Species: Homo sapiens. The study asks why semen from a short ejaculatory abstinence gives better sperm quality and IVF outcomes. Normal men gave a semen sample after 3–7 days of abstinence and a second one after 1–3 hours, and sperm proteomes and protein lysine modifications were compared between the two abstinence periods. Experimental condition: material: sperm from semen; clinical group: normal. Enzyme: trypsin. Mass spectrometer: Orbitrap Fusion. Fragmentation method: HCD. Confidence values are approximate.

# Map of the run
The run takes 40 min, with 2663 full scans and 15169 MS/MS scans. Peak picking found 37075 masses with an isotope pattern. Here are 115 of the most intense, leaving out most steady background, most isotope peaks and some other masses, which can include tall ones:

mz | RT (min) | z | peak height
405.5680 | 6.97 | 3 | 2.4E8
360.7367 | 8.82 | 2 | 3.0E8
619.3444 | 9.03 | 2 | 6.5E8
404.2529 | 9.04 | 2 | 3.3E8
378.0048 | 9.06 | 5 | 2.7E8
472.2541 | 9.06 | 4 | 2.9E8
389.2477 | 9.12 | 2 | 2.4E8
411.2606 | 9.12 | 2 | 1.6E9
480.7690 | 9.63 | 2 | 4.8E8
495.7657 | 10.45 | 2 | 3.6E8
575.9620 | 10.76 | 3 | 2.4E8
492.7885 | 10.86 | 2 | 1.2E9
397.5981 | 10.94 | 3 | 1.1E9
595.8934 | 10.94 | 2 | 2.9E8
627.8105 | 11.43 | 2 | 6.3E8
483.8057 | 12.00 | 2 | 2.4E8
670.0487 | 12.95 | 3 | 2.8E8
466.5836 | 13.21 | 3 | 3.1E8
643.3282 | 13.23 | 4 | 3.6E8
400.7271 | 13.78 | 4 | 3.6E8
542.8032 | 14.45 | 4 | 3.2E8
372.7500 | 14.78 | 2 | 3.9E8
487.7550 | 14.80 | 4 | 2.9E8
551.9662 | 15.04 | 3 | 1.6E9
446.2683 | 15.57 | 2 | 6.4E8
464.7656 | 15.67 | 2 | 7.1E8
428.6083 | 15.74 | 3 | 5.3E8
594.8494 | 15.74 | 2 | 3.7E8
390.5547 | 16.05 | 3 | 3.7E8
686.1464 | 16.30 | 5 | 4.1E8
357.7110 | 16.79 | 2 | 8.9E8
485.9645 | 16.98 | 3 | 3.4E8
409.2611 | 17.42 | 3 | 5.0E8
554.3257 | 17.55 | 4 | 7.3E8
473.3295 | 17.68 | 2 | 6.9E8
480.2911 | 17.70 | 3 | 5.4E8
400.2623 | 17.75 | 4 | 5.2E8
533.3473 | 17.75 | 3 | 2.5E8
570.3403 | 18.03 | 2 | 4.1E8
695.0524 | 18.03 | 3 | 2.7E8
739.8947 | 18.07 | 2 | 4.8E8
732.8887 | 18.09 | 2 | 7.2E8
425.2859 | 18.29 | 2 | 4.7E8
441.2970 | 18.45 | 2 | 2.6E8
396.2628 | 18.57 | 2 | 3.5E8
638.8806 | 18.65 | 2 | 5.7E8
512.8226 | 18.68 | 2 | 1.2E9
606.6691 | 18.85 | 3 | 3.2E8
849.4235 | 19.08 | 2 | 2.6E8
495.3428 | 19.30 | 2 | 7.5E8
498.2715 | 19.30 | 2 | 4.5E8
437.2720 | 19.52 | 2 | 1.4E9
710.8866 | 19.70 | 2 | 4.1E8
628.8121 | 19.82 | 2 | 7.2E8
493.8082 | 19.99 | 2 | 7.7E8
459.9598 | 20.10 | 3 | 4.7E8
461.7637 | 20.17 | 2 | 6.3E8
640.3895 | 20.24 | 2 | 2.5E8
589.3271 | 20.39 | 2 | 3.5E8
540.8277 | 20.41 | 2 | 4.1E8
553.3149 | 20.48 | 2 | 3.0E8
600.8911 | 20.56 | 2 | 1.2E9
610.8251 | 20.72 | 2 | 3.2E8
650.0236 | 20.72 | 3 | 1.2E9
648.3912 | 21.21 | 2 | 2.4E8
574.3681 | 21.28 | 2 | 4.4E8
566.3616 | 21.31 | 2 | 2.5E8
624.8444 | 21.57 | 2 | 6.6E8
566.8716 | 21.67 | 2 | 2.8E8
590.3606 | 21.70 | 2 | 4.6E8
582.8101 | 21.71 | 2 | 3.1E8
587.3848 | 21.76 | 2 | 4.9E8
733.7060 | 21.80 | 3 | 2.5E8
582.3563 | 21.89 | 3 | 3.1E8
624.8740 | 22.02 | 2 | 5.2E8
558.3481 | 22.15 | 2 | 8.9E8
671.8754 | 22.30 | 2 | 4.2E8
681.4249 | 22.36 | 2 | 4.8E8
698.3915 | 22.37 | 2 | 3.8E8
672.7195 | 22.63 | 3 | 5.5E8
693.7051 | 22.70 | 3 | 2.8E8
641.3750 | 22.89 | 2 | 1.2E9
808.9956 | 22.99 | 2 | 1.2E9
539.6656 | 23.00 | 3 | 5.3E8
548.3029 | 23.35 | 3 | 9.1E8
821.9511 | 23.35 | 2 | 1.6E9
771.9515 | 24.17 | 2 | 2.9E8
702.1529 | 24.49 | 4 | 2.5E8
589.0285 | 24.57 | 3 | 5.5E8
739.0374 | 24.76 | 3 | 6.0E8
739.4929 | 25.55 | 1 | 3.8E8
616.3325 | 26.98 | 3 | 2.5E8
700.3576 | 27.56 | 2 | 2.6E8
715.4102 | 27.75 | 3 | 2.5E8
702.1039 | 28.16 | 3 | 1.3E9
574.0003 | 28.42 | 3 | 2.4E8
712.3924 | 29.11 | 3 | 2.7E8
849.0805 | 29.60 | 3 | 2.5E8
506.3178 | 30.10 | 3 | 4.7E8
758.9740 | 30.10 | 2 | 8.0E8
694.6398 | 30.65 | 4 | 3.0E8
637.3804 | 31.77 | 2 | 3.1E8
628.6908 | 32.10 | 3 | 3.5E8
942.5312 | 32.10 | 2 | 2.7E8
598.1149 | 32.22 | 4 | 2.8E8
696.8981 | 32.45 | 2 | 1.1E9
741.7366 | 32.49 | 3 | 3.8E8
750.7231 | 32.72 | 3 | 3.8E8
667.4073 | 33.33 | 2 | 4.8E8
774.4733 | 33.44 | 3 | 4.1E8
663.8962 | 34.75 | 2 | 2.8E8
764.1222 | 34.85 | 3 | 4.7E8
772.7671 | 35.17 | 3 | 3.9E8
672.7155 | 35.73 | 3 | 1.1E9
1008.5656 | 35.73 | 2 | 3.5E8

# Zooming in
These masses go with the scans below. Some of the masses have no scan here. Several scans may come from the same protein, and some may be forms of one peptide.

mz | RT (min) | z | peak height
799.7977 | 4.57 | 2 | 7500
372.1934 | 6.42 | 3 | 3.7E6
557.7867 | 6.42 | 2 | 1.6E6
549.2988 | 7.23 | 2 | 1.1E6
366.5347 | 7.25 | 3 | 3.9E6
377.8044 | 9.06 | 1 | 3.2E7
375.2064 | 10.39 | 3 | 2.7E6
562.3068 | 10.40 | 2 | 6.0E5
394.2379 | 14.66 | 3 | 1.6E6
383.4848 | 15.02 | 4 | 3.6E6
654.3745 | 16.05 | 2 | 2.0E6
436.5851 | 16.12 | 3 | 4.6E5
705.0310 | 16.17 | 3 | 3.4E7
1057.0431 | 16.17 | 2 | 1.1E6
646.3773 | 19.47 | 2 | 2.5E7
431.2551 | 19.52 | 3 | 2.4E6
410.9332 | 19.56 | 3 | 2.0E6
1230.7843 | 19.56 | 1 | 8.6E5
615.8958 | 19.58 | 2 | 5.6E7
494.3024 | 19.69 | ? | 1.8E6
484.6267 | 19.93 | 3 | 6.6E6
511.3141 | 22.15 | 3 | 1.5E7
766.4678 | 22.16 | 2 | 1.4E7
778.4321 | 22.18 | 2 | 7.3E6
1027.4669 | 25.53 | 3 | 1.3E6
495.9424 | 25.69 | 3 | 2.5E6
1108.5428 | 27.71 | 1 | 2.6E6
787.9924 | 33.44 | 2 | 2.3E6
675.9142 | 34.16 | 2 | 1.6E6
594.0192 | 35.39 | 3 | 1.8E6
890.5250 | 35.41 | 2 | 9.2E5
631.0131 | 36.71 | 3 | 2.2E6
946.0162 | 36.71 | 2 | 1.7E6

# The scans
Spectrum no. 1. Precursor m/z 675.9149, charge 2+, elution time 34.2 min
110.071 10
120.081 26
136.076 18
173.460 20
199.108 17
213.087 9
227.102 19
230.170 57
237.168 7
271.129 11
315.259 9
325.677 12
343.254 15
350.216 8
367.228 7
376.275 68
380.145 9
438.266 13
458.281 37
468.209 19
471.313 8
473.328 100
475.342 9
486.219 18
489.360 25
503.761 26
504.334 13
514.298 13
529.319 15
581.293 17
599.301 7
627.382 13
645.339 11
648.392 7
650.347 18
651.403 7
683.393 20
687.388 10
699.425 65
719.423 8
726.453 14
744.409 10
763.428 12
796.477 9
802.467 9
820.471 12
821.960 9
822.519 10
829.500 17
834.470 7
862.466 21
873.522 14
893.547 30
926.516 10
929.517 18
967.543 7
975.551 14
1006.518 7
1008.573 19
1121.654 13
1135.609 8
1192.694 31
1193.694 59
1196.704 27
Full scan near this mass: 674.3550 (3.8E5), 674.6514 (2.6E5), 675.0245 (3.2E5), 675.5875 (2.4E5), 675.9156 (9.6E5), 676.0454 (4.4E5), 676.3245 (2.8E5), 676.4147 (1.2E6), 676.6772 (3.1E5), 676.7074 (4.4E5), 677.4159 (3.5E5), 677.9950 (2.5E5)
Explained peaks: 120.081 -> imm(F), 230.170 -> intact tag, 315.259 -> a1, 343.254 -> b1, 376.275 -> y1, 458.281 -> b2, 489.360 -> y2, 529.319 -> b3, 834.470 -> a5, 862.466 -> b5, 893.547 -> y5, 975.551 -> b6, 1008.573 -> y6
Putative IDs:
1. (tmt)-LDAFWLK(tmt) (confidence 98%)
Protein: Bridge-like lipid transfer protein family member 3A (BLTP3A, Q6BDS2)

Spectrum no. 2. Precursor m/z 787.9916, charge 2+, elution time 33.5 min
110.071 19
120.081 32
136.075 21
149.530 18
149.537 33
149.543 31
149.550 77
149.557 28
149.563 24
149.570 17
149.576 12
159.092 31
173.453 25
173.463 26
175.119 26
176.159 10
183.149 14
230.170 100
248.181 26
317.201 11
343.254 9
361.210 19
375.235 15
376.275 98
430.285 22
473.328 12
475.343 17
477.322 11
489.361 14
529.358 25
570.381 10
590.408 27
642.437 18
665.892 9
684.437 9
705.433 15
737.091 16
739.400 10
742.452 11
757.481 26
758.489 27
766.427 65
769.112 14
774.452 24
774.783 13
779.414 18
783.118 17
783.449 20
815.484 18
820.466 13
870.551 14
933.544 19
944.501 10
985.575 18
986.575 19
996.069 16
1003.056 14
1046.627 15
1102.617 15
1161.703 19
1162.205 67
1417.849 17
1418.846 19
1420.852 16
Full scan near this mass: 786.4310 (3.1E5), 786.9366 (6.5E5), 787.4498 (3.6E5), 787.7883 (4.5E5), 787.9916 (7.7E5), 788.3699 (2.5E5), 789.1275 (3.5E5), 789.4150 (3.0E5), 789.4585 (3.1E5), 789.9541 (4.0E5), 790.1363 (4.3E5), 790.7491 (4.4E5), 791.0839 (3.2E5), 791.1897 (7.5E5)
Explained peaks: 230.170 -> intact tag, 317.201 -> b1, 376.275 -> y1, 430.285 -> b2, 477.322 -> y2, 529.358 -> b3, 590.408 -> y3, 642.437 -> b4, 705.433 -> y4, 820.466 -> y5, 870.551 -> b6, 933.544 -> y6, 985.575 -> b7, 986.575 -> b7 isotope, 1046.627 -> y7
Putative IDs:
1. (tmt)-SLVLLDDLTK(tmt) (confidence 99%)
Protein: Cilia- and flagella-associated protein 54 (CFAP54, Q96N23)

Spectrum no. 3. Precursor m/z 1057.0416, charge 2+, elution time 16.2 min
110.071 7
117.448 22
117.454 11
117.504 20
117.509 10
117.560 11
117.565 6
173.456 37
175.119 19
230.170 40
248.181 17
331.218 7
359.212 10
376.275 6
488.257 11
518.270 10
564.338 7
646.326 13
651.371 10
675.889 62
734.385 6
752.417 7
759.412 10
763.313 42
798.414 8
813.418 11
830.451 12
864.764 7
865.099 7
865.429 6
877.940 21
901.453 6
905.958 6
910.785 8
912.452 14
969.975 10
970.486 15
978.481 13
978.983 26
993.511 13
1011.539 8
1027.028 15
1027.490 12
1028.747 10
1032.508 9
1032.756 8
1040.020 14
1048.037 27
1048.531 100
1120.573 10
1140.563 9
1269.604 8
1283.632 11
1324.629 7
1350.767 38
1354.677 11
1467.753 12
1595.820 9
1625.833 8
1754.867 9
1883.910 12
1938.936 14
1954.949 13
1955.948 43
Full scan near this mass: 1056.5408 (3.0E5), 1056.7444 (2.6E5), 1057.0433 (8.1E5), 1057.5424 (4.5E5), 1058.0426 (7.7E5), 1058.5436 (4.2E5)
Explained peaks: 175.119 -> y1, 230.170 -> intact tag, 331.218 -> a1, 359.212 -> b1, 488.257 -> b2, 518.270 -> y4, 646.326 -> y5, 675.889 -> y9++, 734.385 -> b8++, 759.412 -> y6, 763.313 -> b4, 798.414 -> b9++, 813.418 -> y11++, 830.451 -> y7, 877.940 -> y12++, 905.958 -> b11++, 969.975 -> b12++, 993.511 -> y8, 1048.037 -> prec-H2O++, 1048.531 -> prec-NH3++, 1120.573 -> b5, 1283.632 -> b6, 1350.767 -> y9, 1354.677 -> b7, 1467.753 -> b8, 1595.820 -> b9, 1625.833 -> y11, 1754.867 -> y12, 1938.936 -> b12
Putative IDs:
1. (tmt)-EEC(cam)DK(tmt)YALQSQQR (confidence 99%)
Protein: 3-ketoacyl-CoA thiolase, mitochondrial (ACAA2, P42765)

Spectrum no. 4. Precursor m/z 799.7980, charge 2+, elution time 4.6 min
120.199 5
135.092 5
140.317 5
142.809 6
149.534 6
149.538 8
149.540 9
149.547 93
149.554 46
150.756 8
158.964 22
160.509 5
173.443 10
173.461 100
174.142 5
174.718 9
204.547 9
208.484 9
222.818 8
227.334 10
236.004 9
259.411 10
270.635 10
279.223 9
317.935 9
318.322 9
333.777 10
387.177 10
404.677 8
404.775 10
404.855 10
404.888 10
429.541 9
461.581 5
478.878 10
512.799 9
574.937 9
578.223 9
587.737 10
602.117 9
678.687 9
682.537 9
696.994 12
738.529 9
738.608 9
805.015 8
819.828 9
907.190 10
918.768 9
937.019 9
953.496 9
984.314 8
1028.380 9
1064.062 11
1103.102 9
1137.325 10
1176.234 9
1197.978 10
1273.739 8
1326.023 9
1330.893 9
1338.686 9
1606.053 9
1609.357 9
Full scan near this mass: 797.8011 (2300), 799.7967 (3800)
Explained peaks: none made
Putative IDs: unidentified

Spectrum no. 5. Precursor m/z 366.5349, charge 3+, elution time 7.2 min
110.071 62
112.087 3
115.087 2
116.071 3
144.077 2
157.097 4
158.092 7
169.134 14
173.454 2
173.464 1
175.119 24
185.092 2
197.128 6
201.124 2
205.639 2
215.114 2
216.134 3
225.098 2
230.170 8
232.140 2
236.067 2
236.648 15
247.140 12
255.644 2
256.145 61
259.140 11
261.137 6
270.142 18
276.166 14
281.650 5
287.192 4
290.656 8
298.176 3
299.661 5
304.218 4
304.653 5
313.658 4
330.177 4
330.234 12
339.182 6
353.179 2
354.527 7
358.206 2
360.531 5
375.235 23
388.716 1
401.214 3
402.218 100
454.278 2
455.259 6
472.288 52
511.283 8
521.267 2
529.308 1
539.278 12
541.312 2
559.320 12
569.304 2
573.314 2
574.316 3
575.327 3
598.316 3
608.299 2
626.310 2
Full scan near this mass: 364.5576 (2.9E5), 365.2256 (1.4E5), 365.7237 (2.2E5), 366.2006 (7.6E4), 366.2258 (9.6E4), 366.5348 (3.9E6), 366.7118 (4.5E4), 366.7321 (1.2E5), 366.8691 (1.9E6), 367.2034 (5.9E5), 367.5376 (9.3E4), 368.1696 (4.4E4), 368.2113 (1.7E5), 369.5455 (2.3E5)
Explained peaks: 110.071 -> imm(H), 112.087 -> imm(R-NH3), 157.097 -> SP-CO internal, 158.092 -> y1-NH3, 169.134 -> PV-CO internal, 175.119 -> y1, 185.092 -> SP internal, 197.128 -> PV internal, 201.124 -> VT internal, 225.098 -> HS internal, 230.170 -> intact tag, 236.648 -> y4++, 259.140 -> y2-NH3, 261.137 -> b3-H2O++, 270.142 -> b3++, 276.166 -> y2, 287.192 -> b1, 298.176 -> PVT internal, 304.653 -> b4-H2O++, 313.658 -> b4++, 353.179 -> b5-H2O++, 358.206 -> y3-NH3, 360.531 -> prec-H2O+++, 375.235 -> y3, 402.218 -> b2, 454.278 -> y4-H2O, 455.259 -> y4-NH3, 472.288 -> y4, 511.283 -> a3, 521.267 -> b3-H2O, 539.278 -> b3, 541.312 -> y5-H2O, 559.320 -> y5, 598.316 -> a4, 608.299 -> b4-H2O, 626.310 -> b4
Putative IDs:
1. (tmt)-GDHSPVTR (confidence 99%)
Protein: Protein unc-45 homolog A (UNC45A, Q9H3U1)

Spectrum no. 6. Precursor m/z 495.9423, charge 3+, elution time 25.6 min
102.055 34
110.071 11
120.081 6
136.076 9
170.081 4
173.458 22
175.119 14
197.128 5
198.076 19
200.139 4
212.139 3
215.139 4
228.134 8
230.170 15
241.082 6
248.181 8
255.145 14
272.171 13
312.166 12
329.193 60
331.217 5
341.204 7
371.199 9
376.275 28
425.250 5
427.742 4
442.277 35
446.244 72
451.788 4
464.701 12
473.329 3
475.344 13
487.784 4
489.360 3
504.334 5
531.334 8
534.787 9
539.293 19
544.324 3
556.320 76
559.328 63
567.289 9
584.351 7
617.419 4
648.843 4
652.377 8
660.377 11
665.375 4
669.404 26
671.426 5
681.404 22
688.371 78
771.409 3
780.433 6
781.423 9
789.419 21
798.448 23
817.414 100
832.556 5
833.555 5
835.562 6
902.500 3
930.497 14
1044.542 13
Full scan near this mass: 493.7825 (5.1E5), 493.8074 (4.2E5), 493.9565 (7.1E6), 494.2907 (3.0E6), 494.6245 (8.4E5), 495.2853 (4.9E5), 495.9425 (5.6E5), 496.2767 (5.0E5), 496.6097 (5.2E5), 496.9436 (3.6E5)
Explained peaks: 102.055 -> imm(E), 175.119 -> y1, 200.139 -> LN-CO internal, 228.134 -> LN internal, 230.170 -> intact tag, 255.145 -> y2-NH3, 272.171 -> y2, 312.166 -> y3-NH3, 329.193 -> y3, 331.217 -> b1, 425.250 -> y4-NH3, 442.277 -> y4, 446.244 -> b2, 531.334 -> a3, 539.293 -> y5-NH3, 556.320 -> y5, 559.328 -> b3, 652.377 -> y6-NH3, 660.377 -> a4, 669.404 -> y6, 688.371 -> b4, 780.433 -> y7-H2O, 781.423 -> y7-NH3, 789.419 -> a5, 798.448 -> y7, 817.414 -> b5, 902.500 -> a6, 930.497 -> b6, 1044.542 -> b7
Putative IDs:
1. (tmt)-TDLEELNLGPR (confidence 99%)
Protein: Arfaptin-1 (ARFIP1, P53367)

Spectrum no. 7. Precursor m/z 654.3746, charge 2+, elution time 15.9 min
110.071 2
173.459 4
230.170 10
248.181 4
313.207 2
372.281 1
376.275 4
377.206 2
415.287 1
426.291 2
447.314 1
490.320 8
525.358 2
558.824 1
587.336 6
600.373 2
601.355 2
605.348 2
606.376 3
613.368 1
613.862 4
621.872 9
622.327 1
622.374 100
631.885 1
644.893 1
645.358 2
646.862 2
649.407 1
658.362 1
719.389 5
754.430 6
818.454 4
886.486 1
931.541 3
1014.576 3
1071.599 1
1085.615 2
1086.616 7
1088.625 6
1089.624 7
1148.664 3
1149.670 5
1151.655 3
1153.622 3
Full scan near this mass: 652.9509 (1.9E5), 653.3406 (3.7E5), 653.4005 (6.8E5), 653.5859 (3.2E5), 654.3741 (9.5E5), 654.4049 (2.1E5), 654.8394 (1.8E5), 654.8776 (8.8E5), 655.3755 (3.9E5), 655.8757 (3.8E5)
Explained peaks: 230.170 -> intact tag, 376.275 -> y1, 377.206 -> b1, 426.291 -> b2-CH4SO, 490.320 -> y2, 525.358 -> b3-CH4SO, 587.336 -> y3-H2O, 605.348 -> y3, 622.374 -> prec-CH4SO++, 719.389 -> y4, 754.430 -> b5-CH4SO, 818.454 -> y5, 931.541 -> y6
Putative IDs:
1. (tmt)-M(ox)LVNDNK(tmt) (confidence 90%)
Protein: EF-hand domain-containing protein 1 (EFHC1, Q5JVL4)

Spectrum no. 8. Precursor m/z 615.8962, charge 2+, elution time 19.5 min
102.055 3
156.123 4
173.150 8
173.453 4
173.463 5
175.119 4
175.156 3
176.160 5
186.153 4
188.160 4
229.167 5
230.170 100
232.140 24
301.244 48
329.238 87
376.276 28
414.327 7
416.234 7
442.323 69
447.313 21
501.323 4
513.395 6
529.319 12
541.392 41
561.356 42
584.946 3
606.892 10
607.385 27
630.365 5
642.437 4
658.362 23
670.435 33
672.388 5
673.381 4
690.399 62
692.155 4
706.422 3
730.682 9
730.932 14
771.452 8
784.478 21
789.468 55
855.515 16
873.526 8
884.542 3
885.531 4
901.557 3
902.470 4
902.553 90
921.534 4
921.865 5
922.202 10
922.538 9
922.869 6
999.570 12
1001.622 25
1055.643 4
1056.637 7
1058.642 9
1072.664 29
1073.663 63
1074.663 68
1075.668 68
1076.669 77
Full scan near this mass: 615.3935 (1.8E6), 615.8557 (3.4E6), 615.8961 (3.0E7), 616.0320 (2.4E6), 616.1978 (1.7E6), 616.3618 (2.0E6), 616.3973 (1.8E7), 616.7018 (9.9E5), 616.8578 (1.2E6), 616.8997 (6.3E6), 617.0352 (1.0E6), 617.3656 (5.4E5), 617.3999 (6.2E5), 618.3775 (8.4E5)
Explained peaks: 102.055 -> imm(E), 230.170 -> intact tag, 301.244 -> a1, 329.238 -> b1, 376.276 -> y1, 414.327 -> a2, 442.323 -> b2, 447.313 -> y2, 513.395 -> a3, 541.392 -> b3, 561.356 -> y3, 606.892 -> prec-H2O++, 607.385 -> prec-NH3++, 642.437 -> a4, 670.435 -> b4, 672.388 -> y4-H2O, 690.399 -> y4, 771.452 -> y5-H2O, 784.478 -> b5, 789.468 -> y5, 855.515 -> b6, 884.542 -> y6-H2O, 885.531 -> y6-NH3, 902.553 -> y6
Putative IDs:
1. (tmt)-VLVENAK(tmt) (confidence 99%)
Protein: EF-hand domain-containing protein 1 (EFHC1, Q5JVL4)

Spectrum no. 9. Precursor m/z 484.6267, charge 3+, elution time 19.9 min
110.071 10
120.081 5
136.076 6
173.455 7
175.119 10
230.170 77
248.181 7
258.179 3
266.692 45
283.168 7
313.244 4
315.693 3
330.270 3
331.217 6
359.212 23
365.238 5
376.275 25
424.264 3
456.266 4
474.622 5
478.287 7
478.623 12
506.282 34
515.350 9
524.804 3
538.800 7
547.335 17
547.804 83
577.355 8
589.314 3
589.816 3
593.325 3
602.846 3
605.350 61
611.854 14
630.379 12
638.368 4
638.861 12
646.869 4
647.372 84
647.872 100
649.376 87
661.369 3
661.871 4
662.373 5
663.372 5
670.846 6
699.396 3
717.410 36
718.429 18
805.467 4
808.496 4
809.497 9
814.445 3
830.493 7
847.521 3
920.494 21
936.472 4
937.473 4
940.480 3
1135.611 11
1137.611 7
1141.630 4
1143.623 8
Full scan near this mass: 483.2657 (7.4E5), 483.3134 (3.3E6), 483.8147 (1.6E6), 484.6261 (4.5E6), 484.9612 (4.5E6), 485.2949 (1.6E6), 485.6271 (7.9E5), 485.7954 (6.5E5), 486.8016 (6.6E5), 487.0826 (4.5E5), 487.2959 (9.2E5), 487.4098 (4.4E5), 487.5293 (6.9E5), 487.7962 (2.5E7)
Explained peaks: 120.081 -> imm(F), 230.170 -> intact tag, 258.179 -> y2-NH3++, 266.692 -> y2++, 315.693 -> y3-NH3++, 331.217 -> a1, 359.212 -> b1, 376.275 -> y1, 424.264 -> y5++, 478.287 -> a2, 478.623 -> prec-H2O+++, 506.282 -> b2, 515.350 -> y2-NH3, 538.800 -> b7++, 547.335 -> y7++, 577.355 -> a3, 605.350 -> b3, 630.379 -> y3-NH3, 717.410 -> y4-NH3, 718.429 -> b4, 805.467 -> b5, 830.493 -> y5-NH3, 847.521 -> y5, 920.494 -> b6
Putative IDs:
1. (tmt)-EFVISDRK(tmt) (confidence 99%)
Protein: Coactosin-like protein (COTL1, Q14019)

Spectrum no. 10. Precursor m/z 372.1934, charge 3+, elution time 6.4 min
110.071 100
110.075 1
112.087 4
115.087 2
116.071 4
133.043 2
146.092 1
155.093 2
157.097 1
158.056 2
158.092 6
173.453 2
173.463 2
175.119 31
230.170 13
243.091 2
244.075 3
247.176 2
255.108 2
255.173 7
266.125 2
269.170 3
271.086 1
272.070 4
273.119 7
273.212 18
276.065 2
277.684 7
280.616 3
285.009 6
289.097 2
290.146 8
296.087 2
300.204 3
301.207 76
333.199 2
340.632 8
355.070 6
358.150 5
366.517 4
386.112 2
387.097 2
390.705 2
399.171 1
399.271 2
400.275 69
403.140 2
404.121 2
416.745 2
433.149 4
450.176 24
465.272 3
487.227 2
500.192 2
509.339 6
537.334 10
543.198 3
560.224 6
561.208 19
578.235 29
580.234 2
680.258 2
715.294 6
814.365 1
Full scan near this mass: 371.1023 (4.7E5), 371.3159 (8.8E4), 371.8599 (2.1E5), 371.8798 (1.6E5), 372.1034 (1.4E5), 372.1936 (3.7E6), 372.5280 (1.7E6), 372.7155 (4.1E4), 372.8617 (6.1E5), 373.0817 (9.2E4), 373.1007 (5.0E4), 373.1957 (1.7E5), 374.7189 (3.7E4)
Explained peaks: 110.071 -> imm(H), 112.087 -> imm(R-NH3), 133.043 -> imm(C(cam)), 158.092 -> y1-NH3, 175.119 -> y1, 230.170 -> intact tag, 266.125 -> HQ internal, 269.170 -> b3++, 273.119 -> y2-NH3, 273.212 -> a1, 276.065 -> C(cam)D internal, 280.616 -> y4-H2O++, 289.097 -> QC(cam) internal, 290.146 -> y2, 301.207 -> b1, 333.199 -> b4++, 358.150 -> y5++, 366.517 -> prec-NH3+++, 399.171 -> y6-NH3++, 400.275 -> b2, 404.121 -> QC(cam)D internal, 433.149 -> y3-NH3, 450.176 -> y3, 509.339 -> a3, 537.334 -> b3, 560.224 -> y4-H2O, 561.208 -> y4-NH3, 578.235 -> y4, 715.294 -> y5, 814.365 -> y6
Putative IDs:
1. (tmt)-AVHQC(cam)DR (confidence 99%)
Protein: Cytosolic Fe-S cluster assembly factor NUBP2 (NUBP2, Q9Y5Y2)

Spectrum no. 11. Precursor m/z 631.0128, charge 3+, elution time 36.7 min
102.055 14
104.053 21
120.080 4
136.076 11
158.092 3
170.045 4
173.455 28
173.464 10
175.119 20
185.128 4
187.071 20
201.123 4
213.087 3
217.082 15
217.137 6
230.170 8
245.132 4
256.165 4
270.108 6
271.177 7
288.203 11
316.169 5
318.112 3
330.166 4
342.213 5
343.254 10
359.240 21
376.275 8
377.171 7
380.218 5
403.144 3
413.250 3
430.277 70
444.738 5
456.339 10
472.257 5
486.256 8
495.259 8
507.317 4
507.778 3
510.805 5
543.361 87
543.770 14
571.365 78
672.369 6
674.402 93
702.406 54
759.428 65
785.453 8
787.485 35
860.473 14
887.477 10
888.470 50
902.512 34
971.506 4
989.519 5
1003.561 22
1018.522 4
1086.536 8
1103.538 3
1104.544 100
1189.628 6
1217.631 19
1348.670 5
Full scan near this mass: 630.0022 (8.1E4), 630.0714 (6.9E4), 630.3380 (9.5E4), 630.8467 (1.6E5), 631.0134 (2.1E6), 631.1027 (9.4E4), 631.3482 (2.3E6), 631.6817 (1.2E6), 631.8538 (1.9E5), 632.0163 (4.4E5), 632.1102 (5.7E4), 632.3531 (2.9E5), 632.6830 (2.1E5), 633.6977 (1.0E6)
Explained peaks: 102.055 -> imm(E), 104.053 -> imm(M), 158.092 -> y1-NH3, 175.119 -> y1, 185.128 -> LA internal, 187.071 -> GE internal, 217.082 -> TD internal, 217.137 -> LM-CO internal, 230.170 -> intact tag, 245.132 -> LM internal, 256.165 -> LAA internal, 271.177 -> y2-NH3, 288.203 -> y2, 316.169 -> MLA internal, 318.112 -> MGE internal, 330.166 -> TDL internal, 342.213 -> y3-NH3, 343.254 -> b1, 359.240 -> y3, 403.144 -> GETD internal, 413.250 -> y4-NH3, 430.277 -> y4, 456.339 -> b2, 543.361 -> y5, 571.365 -> b3, 674.402 -> y6, 702.406 -> b4, 759.428 -> b5, 787.485 -> y7, 860.473 -> a6, 888.470 -> b6, 902.512 -> y8, 971.506 -> b7-H2O, 989.519 -> b7, 1003.561 -> y9, 1086.536 -> b8-H2O, 1104.544 -> b8, 1189.628 -> y11, 1217.631 -> b9, 1348.670 -> b10
Putative IDs:
1. (tmt)-LLDMGETDLMLAALR (confidence 99%)
Protein: Protein unc-45 homolog A (UNC45A, Q9H3U1)

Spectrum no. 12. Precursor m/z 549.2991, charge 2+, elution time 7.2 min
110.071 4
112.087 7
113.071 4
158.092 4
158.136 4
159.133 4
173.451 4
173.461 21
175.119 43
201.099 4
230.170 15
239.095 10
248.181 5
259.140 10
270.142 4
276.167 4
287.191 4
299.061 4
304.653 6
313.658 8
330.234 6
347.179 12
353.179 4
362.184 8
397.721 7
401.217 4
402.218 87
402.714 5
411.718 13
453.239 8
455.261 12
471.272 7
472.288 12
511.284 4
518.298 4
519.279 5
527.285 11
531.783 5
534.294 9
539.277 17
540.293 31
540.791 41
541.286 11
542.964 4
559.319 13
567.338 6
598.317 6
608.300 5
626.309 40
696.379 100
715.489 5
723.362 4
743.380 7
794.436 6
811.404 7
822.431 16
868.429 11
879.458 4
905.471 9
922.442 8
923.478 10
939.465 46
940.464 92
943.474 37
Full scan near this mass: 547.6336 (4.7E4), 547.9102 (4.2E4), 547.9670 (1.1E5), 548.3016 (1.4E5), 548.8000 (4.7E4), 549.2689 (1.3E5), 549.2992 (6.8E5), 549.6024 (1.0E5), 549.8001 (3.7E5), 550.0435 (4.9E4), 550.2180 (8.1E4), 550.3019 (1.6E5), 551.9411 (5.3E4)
The same neutral mass as scan 5, in a different charge state and at about the same time. The peaks in common include scan 5's b2, b3, b4, b4++, y1, y2, y4 and y5.
Explained peaks: 110.071 -> imm(H), 112.087 -> imm(R-NH3), 158.092 -> y1-NH3, 175.119 -> y1, 230.170 -> intact tag, 259.140 -> y2-NH3, 276.167 -> y2, 287.191 -> b1, 304.653 -> b4-H2O++, 313.658 -> b4++, 353.179 -> b5-H2O++, 362.184 -> b5++, 402.218 -> b2, 402.714 -> b6-H2O++, 411.718 -> b6++, 453.239 -> b7-H2O++, 455.261 -> y4-NH3, 472.288 -> y4, 511.284 -> a3, 539.277 -> b3, 540.293 -> prec-H2O++, 540.791 -> prec-H2O++ isotope, 559.319 -> y5, 598.317 -> a4, 608.300 -> b4-H2O, 626.309 -> b4, 696.379 -> y6, 723.362 -> b5, 794.436 -> a6, 811.404 -> y7, 822.431 -> b6, 905.471 -> b7-H2O, 923.478 -> b7
Putative IDs:
1. (tmt)-GDHSPVTR (confidence 99%)
Protein: Protein unc-45 homolog A (UNC45A, Q9H3U1)

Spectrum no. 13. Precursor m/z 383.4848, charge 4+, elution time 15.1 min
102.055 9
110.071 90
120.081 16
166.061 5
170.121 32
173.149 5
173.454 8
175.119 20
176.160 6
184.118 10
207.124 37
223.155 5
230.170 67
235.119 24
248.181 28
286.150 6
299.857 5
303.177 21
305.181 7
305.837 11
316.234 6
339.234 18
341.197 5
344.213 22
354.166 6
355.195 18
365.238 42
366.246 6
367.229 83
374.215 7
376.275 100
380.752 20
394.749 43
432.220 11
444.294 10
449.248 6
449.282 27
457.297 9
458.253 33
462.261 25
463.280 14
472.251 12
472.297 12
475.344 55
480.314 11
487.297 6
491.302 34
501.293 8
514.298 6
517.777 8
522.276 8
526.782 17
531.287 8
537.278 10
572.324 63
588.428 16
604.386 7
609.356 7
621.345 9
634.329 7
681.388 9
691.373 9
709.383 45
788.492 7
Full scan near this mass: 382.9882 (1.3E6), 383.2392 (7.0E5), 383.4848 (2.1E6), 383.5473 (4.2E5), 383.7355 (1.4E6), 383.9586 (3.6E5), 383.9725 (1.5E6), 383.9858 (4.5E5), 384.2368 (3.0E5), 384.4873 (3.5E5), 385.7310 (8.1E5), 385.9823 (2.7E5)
Explained peaks: 110.071 -> imm(H), 230.170 -> intact tag, 344.213 -> b1, 355.195 -> b4++, 376.275 -> y1, 457.297 -> b2, 472.251 -> b6++, 475.344 -> y2, 572.324 -> b3, 588.428 -> y3, 681.388 -> a4, 691.373 -> b4-H2O, 709.383 -> b4
Putative IDs:
1. (tmt)-NLDHPHIVK(tmt) (confidence 99%)
Protein: Protein-tyrosine kinase 2-beta (PTK2B, Q14289)

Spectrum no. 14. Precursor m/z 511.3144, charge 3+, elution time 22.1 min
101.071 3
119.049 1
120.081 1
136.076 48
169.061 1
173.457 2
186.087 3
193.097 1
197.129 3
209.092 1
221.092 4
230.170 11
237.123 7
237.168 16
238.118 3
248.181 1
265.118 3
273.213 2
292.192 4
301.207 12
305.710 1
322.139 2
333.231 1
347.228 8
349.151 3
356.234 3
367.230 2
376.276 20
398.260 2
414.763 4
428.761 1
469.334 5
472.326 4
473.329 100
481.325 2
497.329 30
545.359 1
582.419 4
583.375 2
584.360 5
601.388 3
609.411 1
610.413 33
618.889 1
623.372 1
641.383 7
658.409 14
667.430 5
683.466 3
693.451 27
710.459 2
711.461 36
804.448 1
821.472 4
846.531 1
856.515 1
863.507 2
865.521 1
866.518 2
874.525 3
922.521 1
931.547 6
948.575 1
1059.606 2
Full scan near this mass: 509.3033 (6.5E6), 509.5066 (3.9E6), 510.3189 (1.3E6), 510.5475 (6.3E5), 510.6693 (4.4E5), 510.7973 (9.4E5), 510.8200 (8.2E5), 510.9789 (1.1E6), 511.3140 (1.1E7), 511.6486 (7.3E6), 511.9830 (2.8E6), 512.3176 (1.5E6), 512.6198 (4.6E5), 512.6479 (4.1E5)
Explained peaks: 101.071 -> imm(Q), 136.076 -> imm(Y), 186.087 -> GQ internal, 193.097 -> YG-CO internal, 197.129 -> PV internal, 221.092 -> YG internal, 230.170 -> intact tag, 237.123 -> TY-CO internal, 237.168 -> y2++, 265.118 -> TY internal, 273.213 -> a1, 301.207 -> b1, 322.139 -> TYG internal, 349.151 -> YGQ internal, 376.276 -> y1, 398.260 -> b2, 469.334 -> a3, 473.329 -> y2, 497.329 -> b3, 582.419 -> a4, 583.375 -> y3-H2O, 584.360 -> y3-NH3, 601.388 -> y3, 610.413 -> b4, 641.383 -> y4-NH3, 658.409 -> y4, 683.466 -> a5, 693.451 -> b5-H2O, 711.461 -> b5, 804.448 -> y5-NH3, 821.472 -> y5, 846.531 -> a6, 856.515 -> b6-H2O, 874.525 -> b6, 922.521 -> y6, 931.547 -> b7, 1059.606 -> b8
Putative IDs:
1. (tmt)-APVLTYGQPK(tmt) (confidence 99%)
Protein: EF-hand domain-containing protein 1 (EFHC1, Q5JVL4)

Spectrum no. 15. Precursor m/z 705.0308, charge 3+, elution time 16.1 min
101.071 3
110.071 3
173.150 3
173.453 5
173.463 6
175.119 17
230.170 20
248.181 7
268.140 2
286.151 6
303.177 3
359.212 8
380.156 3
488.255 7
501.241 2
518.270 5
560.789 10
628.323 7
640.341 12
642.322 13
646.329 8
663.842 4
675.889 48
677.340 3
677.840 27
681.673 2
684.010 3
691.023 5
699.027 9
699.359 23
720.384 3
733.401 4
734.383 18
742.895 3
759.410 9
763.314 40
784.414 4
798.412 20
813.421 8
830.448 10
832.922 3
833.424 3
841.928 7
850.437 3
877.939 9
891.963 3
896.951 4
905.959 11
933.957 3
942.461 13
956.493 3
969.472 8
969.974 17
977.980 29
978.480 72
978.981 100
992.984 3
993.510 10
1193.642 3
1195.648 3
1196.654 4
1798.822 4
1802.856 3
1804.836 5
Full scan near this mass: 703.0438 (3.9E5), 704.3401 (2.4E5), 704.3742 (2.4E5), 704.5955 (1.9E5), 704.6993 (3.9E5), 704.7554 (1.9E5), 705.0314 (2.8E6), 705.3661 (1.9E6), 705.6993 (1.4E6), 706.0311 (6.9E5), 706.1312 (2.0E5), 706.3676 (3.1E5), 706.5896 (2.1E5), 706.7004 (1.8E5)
The same neutral mass as scan 3, in a different charge state and at about the same time. Recurring here: scan 3's y4, y5, y6, y7, y8, y9++, y11++ and y12++.
Explained peaks: 101.071 -> imm(Q), 175.119 -> y1, 230.170 -> intact tag, 286.151 -> y2-NH3, 303.177 -> y2, 359.212 -> b1, 488.255 -> b2, 501.241 -> y4-NH3, 518.270 -> y4, 560.789 -> b5++, 628.323 -> y5-H2O, 642.322 -> b6++, 646.329 -> y5, 675.889 -> y9++, 677.840 -> b7++, 699.027 -> prec-H2O+++, 699.359 -> prec-NH3+++, 733.401 -> y10++, 734.383 -> b8++, 759.410 -> y6, 763.314 -> b4, 798.412 -> b9++, 813.421 -> y11++, 830.448 -> y7, 832.922 -> b10-H2O++, 833.424 -> b10-H2O++ isotope, 841.928 -> b10++, 877.939 -> y12++, 896.951 -> b11-H2O++, 905.959 -> b11++, 993.510 -> y8
Putative IDs:
1. (tmt)-EEC(cam)DK(tmt)YALQSQQR (confidence 99%)
Protein: 3-ketoacyl-CoA thiolase, mitochondrial (ACAA2, P42765)

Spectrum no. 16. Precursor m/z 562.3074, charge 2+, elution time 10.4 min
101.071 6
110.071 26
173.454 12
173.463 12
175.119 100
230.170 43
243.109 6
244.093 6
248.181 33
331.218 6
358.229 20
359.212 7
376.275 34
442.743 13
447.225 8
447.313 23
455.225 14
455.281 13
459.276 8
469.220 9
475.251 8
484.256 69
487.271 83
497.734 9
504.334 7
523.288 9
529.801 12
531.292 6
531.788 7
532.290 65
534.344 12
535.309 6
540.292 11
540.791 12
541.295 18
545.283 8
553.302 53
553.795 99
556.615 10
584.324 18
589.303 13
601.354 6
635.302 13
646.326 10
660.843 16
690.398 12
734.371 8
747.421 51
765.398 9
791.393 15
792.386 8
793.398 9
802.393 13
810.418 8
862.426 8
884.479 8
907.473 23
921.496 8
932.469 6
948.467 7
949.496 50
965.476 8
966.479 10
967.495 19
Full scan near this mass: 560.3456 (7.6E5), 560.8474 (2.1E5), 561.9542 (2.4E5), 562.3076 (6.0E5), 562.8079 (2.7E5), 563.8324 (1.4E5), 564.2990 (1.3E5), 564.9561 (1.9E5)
Explained peaks: 175.119 -> y1, 230.170 -> intact tag, 331.218 -> y2, 359.212 -> b1, 475.251 -> b6++, 535.309 -> y4, 553.302 -> prec-H2O++, 553.795 -> prec-NH3++, 589.303 -> b3, 646.326 -> b4, 765.398 -> y6, 793.398 -> b5, 921.496 -> a6, 932.469 -> b6-NH3, 949.496 -> b6
Putative IDs:
1. (tmt)-ETEGFRR (confidence 90%)
Protein: Procollagen-lysine,2-oxoglutarate 5-dioxygenase 1 (PLOD1, Q02809)

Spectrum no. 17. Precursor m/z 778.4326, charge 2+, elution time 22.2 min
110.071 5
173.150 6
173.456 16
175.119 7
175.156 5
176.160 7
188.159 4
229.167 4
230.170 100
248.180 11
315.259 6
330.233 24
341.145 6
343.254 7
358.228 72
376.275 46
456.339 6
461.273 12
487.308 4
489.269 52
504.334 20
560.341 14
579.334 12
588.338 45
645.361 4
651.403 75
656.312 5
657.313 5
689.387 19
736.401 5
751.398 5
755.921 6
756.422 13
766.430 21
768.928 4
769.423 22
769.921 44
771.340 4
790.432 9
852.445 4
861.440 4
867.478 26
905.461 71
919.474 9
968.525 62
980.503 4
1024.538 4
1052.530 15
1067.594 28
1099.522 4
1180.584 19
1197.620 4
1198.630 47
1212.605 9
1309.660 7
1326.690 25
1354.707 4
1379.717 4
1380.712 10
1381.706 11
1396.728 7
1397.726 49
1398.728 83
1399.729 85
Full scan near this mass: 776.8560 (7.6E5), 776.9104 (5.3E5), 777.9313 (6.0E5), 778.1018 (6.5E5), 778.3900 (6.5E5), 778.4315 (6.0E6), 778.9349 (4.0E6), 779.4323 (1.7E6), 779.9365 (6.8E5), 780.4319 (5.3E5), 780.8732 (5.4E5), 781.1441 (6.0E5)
Explained peaks: 230.170 -> intact tag, 330.233 -> a1, 358.228 -> b1, 376.275 -> y1, 769.423 -> prec-H2O++, 769.921 -> prec-NH3++, 1180.584 -> b8, 1198.630 -> y8
Putative IDs:
1. (tmt)-QIC(cam)YLGESK(tmt) (confidence 40%)
Protein: Exportin-4 (XPO4, Q9C0E2), if the peptide is right

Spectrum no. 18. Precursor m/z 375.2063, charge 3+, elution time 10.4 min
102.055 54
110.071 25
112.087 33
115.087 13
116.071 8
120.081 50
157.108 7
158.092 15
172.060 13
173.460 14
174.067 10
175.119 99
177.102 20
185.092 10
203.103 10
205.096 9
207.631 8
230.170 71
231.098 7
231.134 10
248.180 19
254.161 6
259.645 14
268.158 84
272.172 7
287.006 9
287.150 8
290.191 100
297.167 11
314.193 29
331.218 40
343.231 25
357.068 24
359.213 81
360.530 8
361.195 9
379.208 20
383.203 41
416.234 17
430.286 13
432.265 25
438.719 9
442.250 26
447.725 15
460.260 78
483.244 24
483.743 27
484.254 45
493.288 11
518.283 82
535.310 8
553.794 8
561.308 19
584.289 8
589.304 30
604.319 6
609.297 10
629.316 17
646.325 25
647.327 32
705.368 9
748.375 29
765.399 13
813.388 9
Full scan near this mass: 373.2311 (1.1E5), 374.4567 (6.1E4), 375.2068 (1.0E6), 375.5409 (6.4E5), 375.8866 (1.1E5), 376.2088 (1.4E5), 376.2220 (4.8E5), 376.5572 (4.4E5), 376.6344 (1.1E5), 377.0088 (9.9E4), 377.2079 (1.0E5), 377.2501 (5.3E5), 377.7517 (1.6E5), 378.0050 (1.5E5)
The same neutral mass as scan 16, at another charge and at about the same time. The peaks in common include that scan's b1, b3, b4, y1, y2, y4 and y6.
Explained peaks: 102.055 -> imm(E), 112.087 -> imm(R-NH3), 120.081 -> imm(F), 157.108 -> y1-H2O, 158.092 -> y1-NH3, 175.119 -> y1, 177.102 -> GF-CO internal, 203.103 -> TE-CO internal, 205.096 -> GF internal, 230.170 -> intact tag, 231.098 -> TE internal, 231.134 -> y3-NH3++, 259.645 -> y4-NH3++, 268.158 -> y4++, 314.193 -> y2-NH3, 331.218 -> y2, 359.213 -> b1, 361.195 -> GFR internal, 383.203 -> y6++, 432.265 -> a2, 442.250 -> b2-H2O, 460.260 -> b2, 518.283 -> y4-NH3, 535.310 -> y4, 561.308 -> a3, 589.304 -> b3, 646.325 -> b4, 647.327 -> y5-NH3, 748.375 -> y6-NH3, 765.399 -> y6
Putative IDs:
1. (tmt)-ETEGFRR (confidence 99%)
Protein: Procollagen-lysine,2-oxoglutarate 5-dioxygenase 1 (PLOD1, Q02809)

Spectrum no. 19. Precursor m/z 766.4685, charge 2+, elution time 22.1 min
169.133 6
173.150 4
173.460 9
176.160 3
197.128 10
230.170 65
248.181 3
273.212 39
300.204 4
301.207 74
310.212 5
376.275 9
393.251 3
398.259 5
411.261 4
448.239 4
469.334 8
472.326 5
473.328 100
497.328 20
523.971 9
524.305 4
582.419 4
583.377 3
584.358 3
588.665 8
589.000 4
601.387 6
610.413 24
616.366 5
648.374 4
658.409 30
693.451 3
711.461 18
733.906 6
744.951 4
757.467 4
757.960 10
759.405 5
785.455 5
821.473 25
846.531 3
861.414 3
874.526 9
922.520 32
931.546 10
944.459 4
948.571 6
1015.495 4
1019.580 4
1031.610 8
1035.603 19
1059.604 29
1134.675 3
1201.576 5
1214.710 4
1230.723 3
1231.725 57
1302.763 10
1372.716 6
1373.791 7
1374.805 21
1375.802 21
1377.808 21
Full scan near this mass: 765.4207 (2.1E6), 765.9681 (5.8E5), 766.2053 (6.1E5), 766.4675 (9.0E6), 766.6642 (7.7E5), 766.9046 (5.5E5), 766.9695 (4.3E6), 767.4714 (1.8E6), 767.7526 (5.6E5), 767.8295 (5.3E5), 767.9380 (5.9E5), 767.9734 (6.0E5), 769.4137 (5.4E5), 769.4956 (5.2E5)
The same neutral mass as scan 14, at another charge and at about the same time. Recurring here: scan 14's b7, b8, y1, y2, y3, y4, y5 and y6.
Explained peaks: 169.133 -> PV-CO internal, 197.128 -> PV internal, 230.170 -> intact tag, 273.212 -> a1, 301.207 -> b1, 310.212 -> PVL internal, 376.275 -> y1, 398.259 -> b2, 411.261 -> PVLT internal, 469.334 -> a3, 473.328 -> y2, 497.328 -> b3, 582.419 -> a4, 583.377 -> y3-H2O, 584.358 -> y3-NH3, 601.387 -> y3, 610.413 -> b4, 616.366 -> y9++, 658.409 -> y4, 693.451 -> b5-H2O, 711.461 -> b5, 757.467 -> prec-H2O++, 757.960 -> prec-NH3++, 821.473 -> y5, 846.531 -> a6, 874.526 -> b6, 922.520 -> y6, 931.546 -> b7, 1031.610 -> a8, 1035.603 -> y7, 1059.604 -> b8, 1134.675 -> y8, 1231.725 -> y9
Putative IDs:
1. (tmt)-APVLTYGQPK(tmt) (confidence 99%)
Protein: EF-hand domain-containing protein 1 (EFHC1, Q5JVL4)

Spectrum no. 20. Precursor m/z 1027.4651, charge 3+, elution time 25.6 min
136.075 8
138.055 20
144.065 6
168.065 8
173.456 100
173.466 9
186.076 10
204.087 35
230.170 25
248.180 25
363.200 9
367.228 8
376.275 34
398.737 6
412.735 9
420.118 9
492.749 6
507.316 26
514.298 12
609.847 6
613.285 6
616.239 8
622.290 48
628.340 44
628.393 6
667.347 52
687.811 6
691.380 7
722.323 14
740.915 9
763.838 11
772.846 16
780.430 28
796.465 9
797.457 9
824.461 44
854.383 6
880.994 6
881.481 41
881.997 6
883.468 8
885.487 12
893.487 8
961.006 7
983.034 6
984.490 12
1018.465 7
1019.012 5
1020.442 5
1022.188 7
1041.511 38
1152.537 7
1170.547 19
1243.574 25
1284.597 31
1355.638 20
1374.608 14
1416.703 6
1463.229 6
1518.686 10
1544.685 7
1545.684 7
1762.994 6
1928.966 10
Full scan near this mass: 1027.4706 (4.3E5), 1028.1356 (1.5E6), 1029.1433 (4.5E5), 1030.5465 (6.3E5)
Explained peaks: 136.075 -> imm(Y), 230.170 -> intact tag, 363.200 -> b4++, 367.228 -> b1, 376.275 -> y1, 412.735 -> b5++, 420.118 -> C(cam)GSD internal, 492.749 -> b6++, 507.316 -> y2, 514.298 -> b2, 613.285 -> b9-H2O++, 616.239 -> PVC(cam)GSD internal, 622.290 -> b9++, 628.340 -> b3, 667.347 -> y3, 687.811 -> b10++, 722.323 -> b11-H2O++, 772.846 -> b12-H2O++, 780.430 -> y4, 796.465 -> a5, 824.461 -> b5, 854.383 -> b13-H2O++, 881.481 -> y5, 984.490 -> b6, 1020.442 -> b16++, 1041.511 -> b7, 1152.537 -> y7-H2O, 1170.547 -> y7, 1243.574 -> b9, 1284.597 -> y8, 1355.638 -> y9, 1374.608 -> b10, 1518.686 -> y10, 1544.685 -> b12-H2O, 1545.684 -> b12-H2O isotope
Putative IDs:
1. (tmt)-HFNPVC(cam)GSDMSTYANEC(cam)TLC(cam)MK(tmt) (confidence 99%)
Protein: Serine protease inhibitor Kazal-type 2 (SPINK2, P20155)

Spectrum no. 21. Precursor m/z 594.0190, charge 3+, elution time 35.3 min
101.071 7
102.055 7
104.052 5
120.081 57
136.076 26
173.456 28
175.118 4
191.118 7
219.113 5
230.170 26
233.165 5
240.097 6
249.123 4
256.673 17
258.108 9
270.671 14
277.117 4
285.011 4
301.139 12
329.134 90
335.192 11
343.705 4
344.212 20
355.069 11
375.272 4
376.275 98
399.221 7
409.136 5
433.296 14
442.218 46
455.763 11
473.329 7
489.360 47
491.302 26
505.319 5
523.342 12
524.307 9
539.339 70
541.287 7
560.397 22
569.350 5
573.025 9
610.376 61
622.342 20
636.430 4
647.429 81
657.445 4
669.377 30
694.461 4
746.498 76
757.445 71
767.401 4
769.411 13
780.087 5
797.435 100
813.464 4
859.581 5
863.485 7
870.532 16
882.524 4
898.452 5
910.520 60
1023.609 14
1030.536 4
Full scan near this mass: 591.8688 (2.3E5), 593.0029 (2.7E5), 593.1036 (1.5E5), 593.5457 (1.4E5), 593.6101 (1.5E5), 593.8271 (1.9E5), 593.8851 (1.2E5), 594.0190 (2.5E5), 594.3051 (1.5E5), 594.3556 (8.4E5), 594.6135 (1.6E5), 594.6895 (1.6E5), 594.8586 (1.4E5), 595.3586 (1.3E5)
Explained peaks: 101.071 -> imm(Q), 102.055 -> imm(E), 120.081 -> imm(F), 136.076 -> imm(Y), 191.118 -> FA-CO internal, 219.113 -> FA internal, 230.170 -> intact tag, 240.097 -> EQ-H2O internal, 258.108 -> EQ internal, 344.212 -> b1, 376.275 -> y1, 539.339 -> y2, 610.376 -> y3, 669.377 -> b4, 757.445 -> y4, 797.435 -> b5, 870.532 -> y5, 882.524 -> a6, 910.520 -> b6, 1023.609 -> b7
Putative IDs:
1. (tmt)-NPVEQLLFAYK(tmt) (confidence 99%)
Protein: Cilia- and flagella-associated protein 54 (CFAP54, Q96N23)

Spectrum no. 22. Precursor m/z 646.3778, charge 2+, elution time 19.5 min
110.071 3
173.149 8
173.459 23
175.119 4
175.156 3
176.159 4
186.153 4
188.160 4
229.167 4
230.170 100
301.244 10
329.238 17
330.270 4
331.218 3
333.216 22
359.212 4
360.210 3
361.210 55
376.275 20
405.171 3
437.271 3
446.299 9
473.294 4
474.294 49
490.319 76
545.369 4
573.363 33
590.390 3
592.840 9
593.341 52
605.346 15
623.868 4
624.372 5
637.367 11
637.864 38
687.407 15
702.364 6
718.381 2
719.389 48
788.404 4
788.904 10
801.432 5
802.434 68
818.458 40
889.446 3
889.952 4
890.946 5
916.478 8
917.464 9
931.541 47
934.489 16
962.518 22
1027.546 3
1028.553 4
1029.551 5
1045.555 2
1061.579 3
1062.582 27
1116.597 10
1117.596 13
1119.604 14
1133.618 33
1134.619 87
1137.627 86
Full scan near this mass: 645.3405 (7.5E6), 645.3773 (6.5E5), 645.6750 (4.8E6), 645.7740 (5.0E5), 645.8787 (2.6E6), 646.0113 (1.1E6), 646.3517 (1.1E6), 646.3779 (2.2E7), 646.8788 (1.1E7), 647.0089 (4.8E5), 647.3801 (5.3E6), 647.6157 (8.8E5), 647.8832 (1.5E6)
Compared with scan 7, the neutral mass is about 15.99 Da lighter. Shared peaks include scan 7's y1, y2, y3, y4, y5 and y6. Shifted by that mass: scan 7's b1 to 361.210.
Explained peaks: 230.170 -> intact tag, 333.216 -> a1, 361.210 -> b1, 376.275 -> y1, 446.299 -> a2, 473.294 -> y2-NH3, 474.294 -> b2, 490.319 -> y2, 545.369 -> a3, 573.363 -> b3, 605.346 -> y3, 637.367 -> prec-H2O++, 637.864 -> prec-NH3++, 687.407 -> b4, 702.364 -> y4-NH3, 719.389 -> y4, 801.432 -> y5-NH3, 802.434 -> b5, 818.458 -> y5, 916.478 -> b6, 931.541 -> y6
Putative IDs:
1. (tmt)-MLVNDNK(tmt) (confidence 99%)
Protein: EF-hand domain-containing protein 1 (EFHC1, Q5JVL4)

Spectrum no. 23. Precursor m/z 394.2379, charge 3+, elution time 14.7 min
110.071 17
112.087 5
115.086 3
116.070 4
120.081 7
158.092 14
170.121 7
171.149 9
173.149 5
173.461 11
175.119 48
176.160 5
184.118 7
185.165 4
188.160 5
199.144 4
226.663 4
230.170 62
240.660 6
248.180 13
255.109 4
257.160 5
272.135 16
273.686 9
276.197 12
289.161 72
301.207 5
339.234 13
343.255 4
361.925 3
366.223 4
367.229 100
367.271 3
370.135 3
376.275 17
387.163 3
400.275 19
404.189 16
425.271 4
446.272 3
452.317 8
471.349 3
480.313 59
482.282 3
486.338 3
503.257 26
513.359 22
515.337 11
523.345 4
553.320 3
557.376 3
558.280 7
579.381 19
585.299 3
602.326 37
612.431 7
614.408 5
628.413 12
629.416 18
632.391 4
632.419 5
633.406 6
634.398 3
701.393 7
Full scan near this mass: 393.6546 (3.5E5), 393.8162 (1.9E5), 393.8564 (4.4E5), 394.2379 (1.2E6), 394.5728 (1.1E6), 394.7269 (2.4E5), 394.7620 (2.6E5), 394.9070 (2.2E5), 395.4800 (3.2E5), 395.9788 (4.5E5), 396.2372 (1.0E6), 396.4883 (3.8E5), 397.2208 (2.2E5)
Explained peaks: 110.071 -> imm(H), 112.087 -> imm(R-NH3), 158.092 -> y1-NH3, 171.149 -> VV-CO internal, 175.119 -> y1, 184.118 -> b1++, 199.144 -> VV internal, 230.170 -> intact tag, 240.660 -> b2++, 272.135 -> y2-NH3, 289.161 -> y2, 339.234 -> a1, 367.229 -> b1, 387.163 -> y3-NH3, 404.189 -> y3, 452.317 -> a2, 480.313 -> b2, 503.257 -> y4, 579.381 -> b3, 585.299 -> y5-NH3, 602.326 -> y5, 701.393 -> y6
Putative IDs:
1. (tmt)-HLVVVDNR (confidence 99%)
Protein: H(+)/Cl(-) exchange transporter 7 (CLCN7, P51798)

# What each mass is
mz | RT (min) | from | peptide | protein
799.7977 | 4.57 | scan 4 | no label | -
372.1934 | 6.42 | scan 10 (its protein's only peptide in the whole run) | (tmt)-AVHQC(cam)DR | NUBP2 (rests on one peptide)
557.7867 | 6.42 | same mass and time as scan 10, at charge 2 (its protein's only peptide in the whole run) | (tmt)-AVHQC(cam)DR | NUBP2 (rests on one peptide)
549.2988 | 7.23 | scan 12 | (tmt)-GDHSPVTR | UNC45A
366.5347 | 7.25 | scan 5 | (tmt)-GDHSPVTR | UNC45A
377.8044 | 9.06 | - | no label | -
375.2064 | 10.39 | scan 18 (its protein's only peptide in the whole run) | (tmt)-ETEGFRR | PLOD1 (rests on one peptide)
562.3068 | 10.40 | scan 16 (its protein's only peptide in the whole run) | (tmt)-ETEGFRR | PLOD1 (rests on one peptide)
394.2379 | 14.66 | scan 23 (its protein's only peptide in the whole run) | (tmt)-HLVVVDNR | CLCN7 (rests on one peptide)
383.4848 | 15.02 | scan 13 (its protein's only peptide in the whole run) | (tmt)-NLDHPHIVK(tmt) | PTK2B (rests on one peptide)
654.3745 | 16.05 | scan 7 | (tmt)-M(ox)LVNDNK(tmt) | EFHC1
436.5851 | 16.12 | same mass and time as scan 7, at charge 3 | (tmt)-M(ox)LVNDNK(tmt) | EFHC1
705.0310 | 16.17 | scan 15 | (tmt)-EEC(cam)DK(tmt)YALQSQQR | ACAA2
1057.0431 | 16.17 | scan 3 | (tmt)-EEC(cam)DK(tmt)YALQSQQR | ACAA2
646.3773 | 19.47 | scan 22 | (tmt)-MLVNDNK(tmt) | EFHC1
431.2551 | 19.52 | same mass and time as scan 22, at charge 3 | (tmt)-MLVNDNK(tmt) | EFHC1
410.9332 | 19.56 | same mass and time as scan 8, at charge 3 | (tmt)-VLVENAK(tmt) | EFHC1
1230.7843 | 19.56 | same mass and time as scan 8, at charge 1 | (tmt)-VLVENAK(tmt) | EFHC1
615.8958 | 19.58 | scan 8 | (tmt)-VLVENAK(tmt) | EFHC1
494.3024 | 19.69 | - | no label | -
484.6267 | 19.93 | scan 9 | (tmt)-EFVISDRK(tmt) | COTL1
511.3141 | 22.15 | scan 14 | (tmt)-APVLTYGQPK(tmt) | EFHC1
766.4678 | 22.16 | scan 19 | (tmt)-APVLTYGQPK(tmt) | EFHC1
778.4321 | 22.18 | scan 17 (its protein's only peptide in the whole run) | (tmt)-QIC(cam)YLGESK(tmt) (only a guess) | XPO4, if the peptide is right (rests on one peptide)
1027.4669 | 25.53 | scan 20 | (tmt)-HFNPVC(cam)GSDMSTYANEC(cam)TLC(cam)MK(tmt) | SPINK2
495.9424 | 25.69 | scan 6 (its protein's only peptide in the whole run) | (tmt)-TDLEELNLGPR | ARFIP1 (rests on one peptide)
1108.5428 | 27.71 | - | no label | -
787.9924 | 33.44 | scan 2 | (tmt)-SLVLLDDLTK(tmt) | CFAP54
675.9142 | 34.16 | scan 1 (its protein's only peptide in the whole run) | (tmt)-LDAFWLK(tmt) | BLTP3A (rests on one peptide)
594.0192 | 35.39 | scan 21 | (tmt)-NPVEQLLFAYK(tmt) | CFAP54
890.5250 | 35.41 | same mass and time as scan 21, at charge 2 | (tmt)-NPVEQLLFAYK(tmt) | CFAP54
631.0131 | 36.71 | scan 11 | (tmt)-LLDMGETDLMLAALR | UNC45A
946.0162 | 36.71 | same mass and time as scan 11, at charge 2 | (tmt)-LLDMGETDLMLAALR | UNC45A

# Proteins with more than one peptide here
- Scans 2 and 21: 2 peptides of Cilia- and flagella-associated protein 54 (CFAP54, Q96N23). These scans cover residues 720-730 and 2482-2491 of its 3096 residues.
- Scans 5, 11 and 12: 2 peptides of Protein unc-45 homolog A (UNC45A, Q9H3U1). These scans cover residues 203-217 and 915-922 of its 944 residues.
- Scans 7, 8, 14, 19 and 22: 3 peptides of EF-hand domain-containing protein 1 (EFHC1, Q5JVL4). These scans cover residues 69-78, 300-306 and 412-418 of its 640 residues.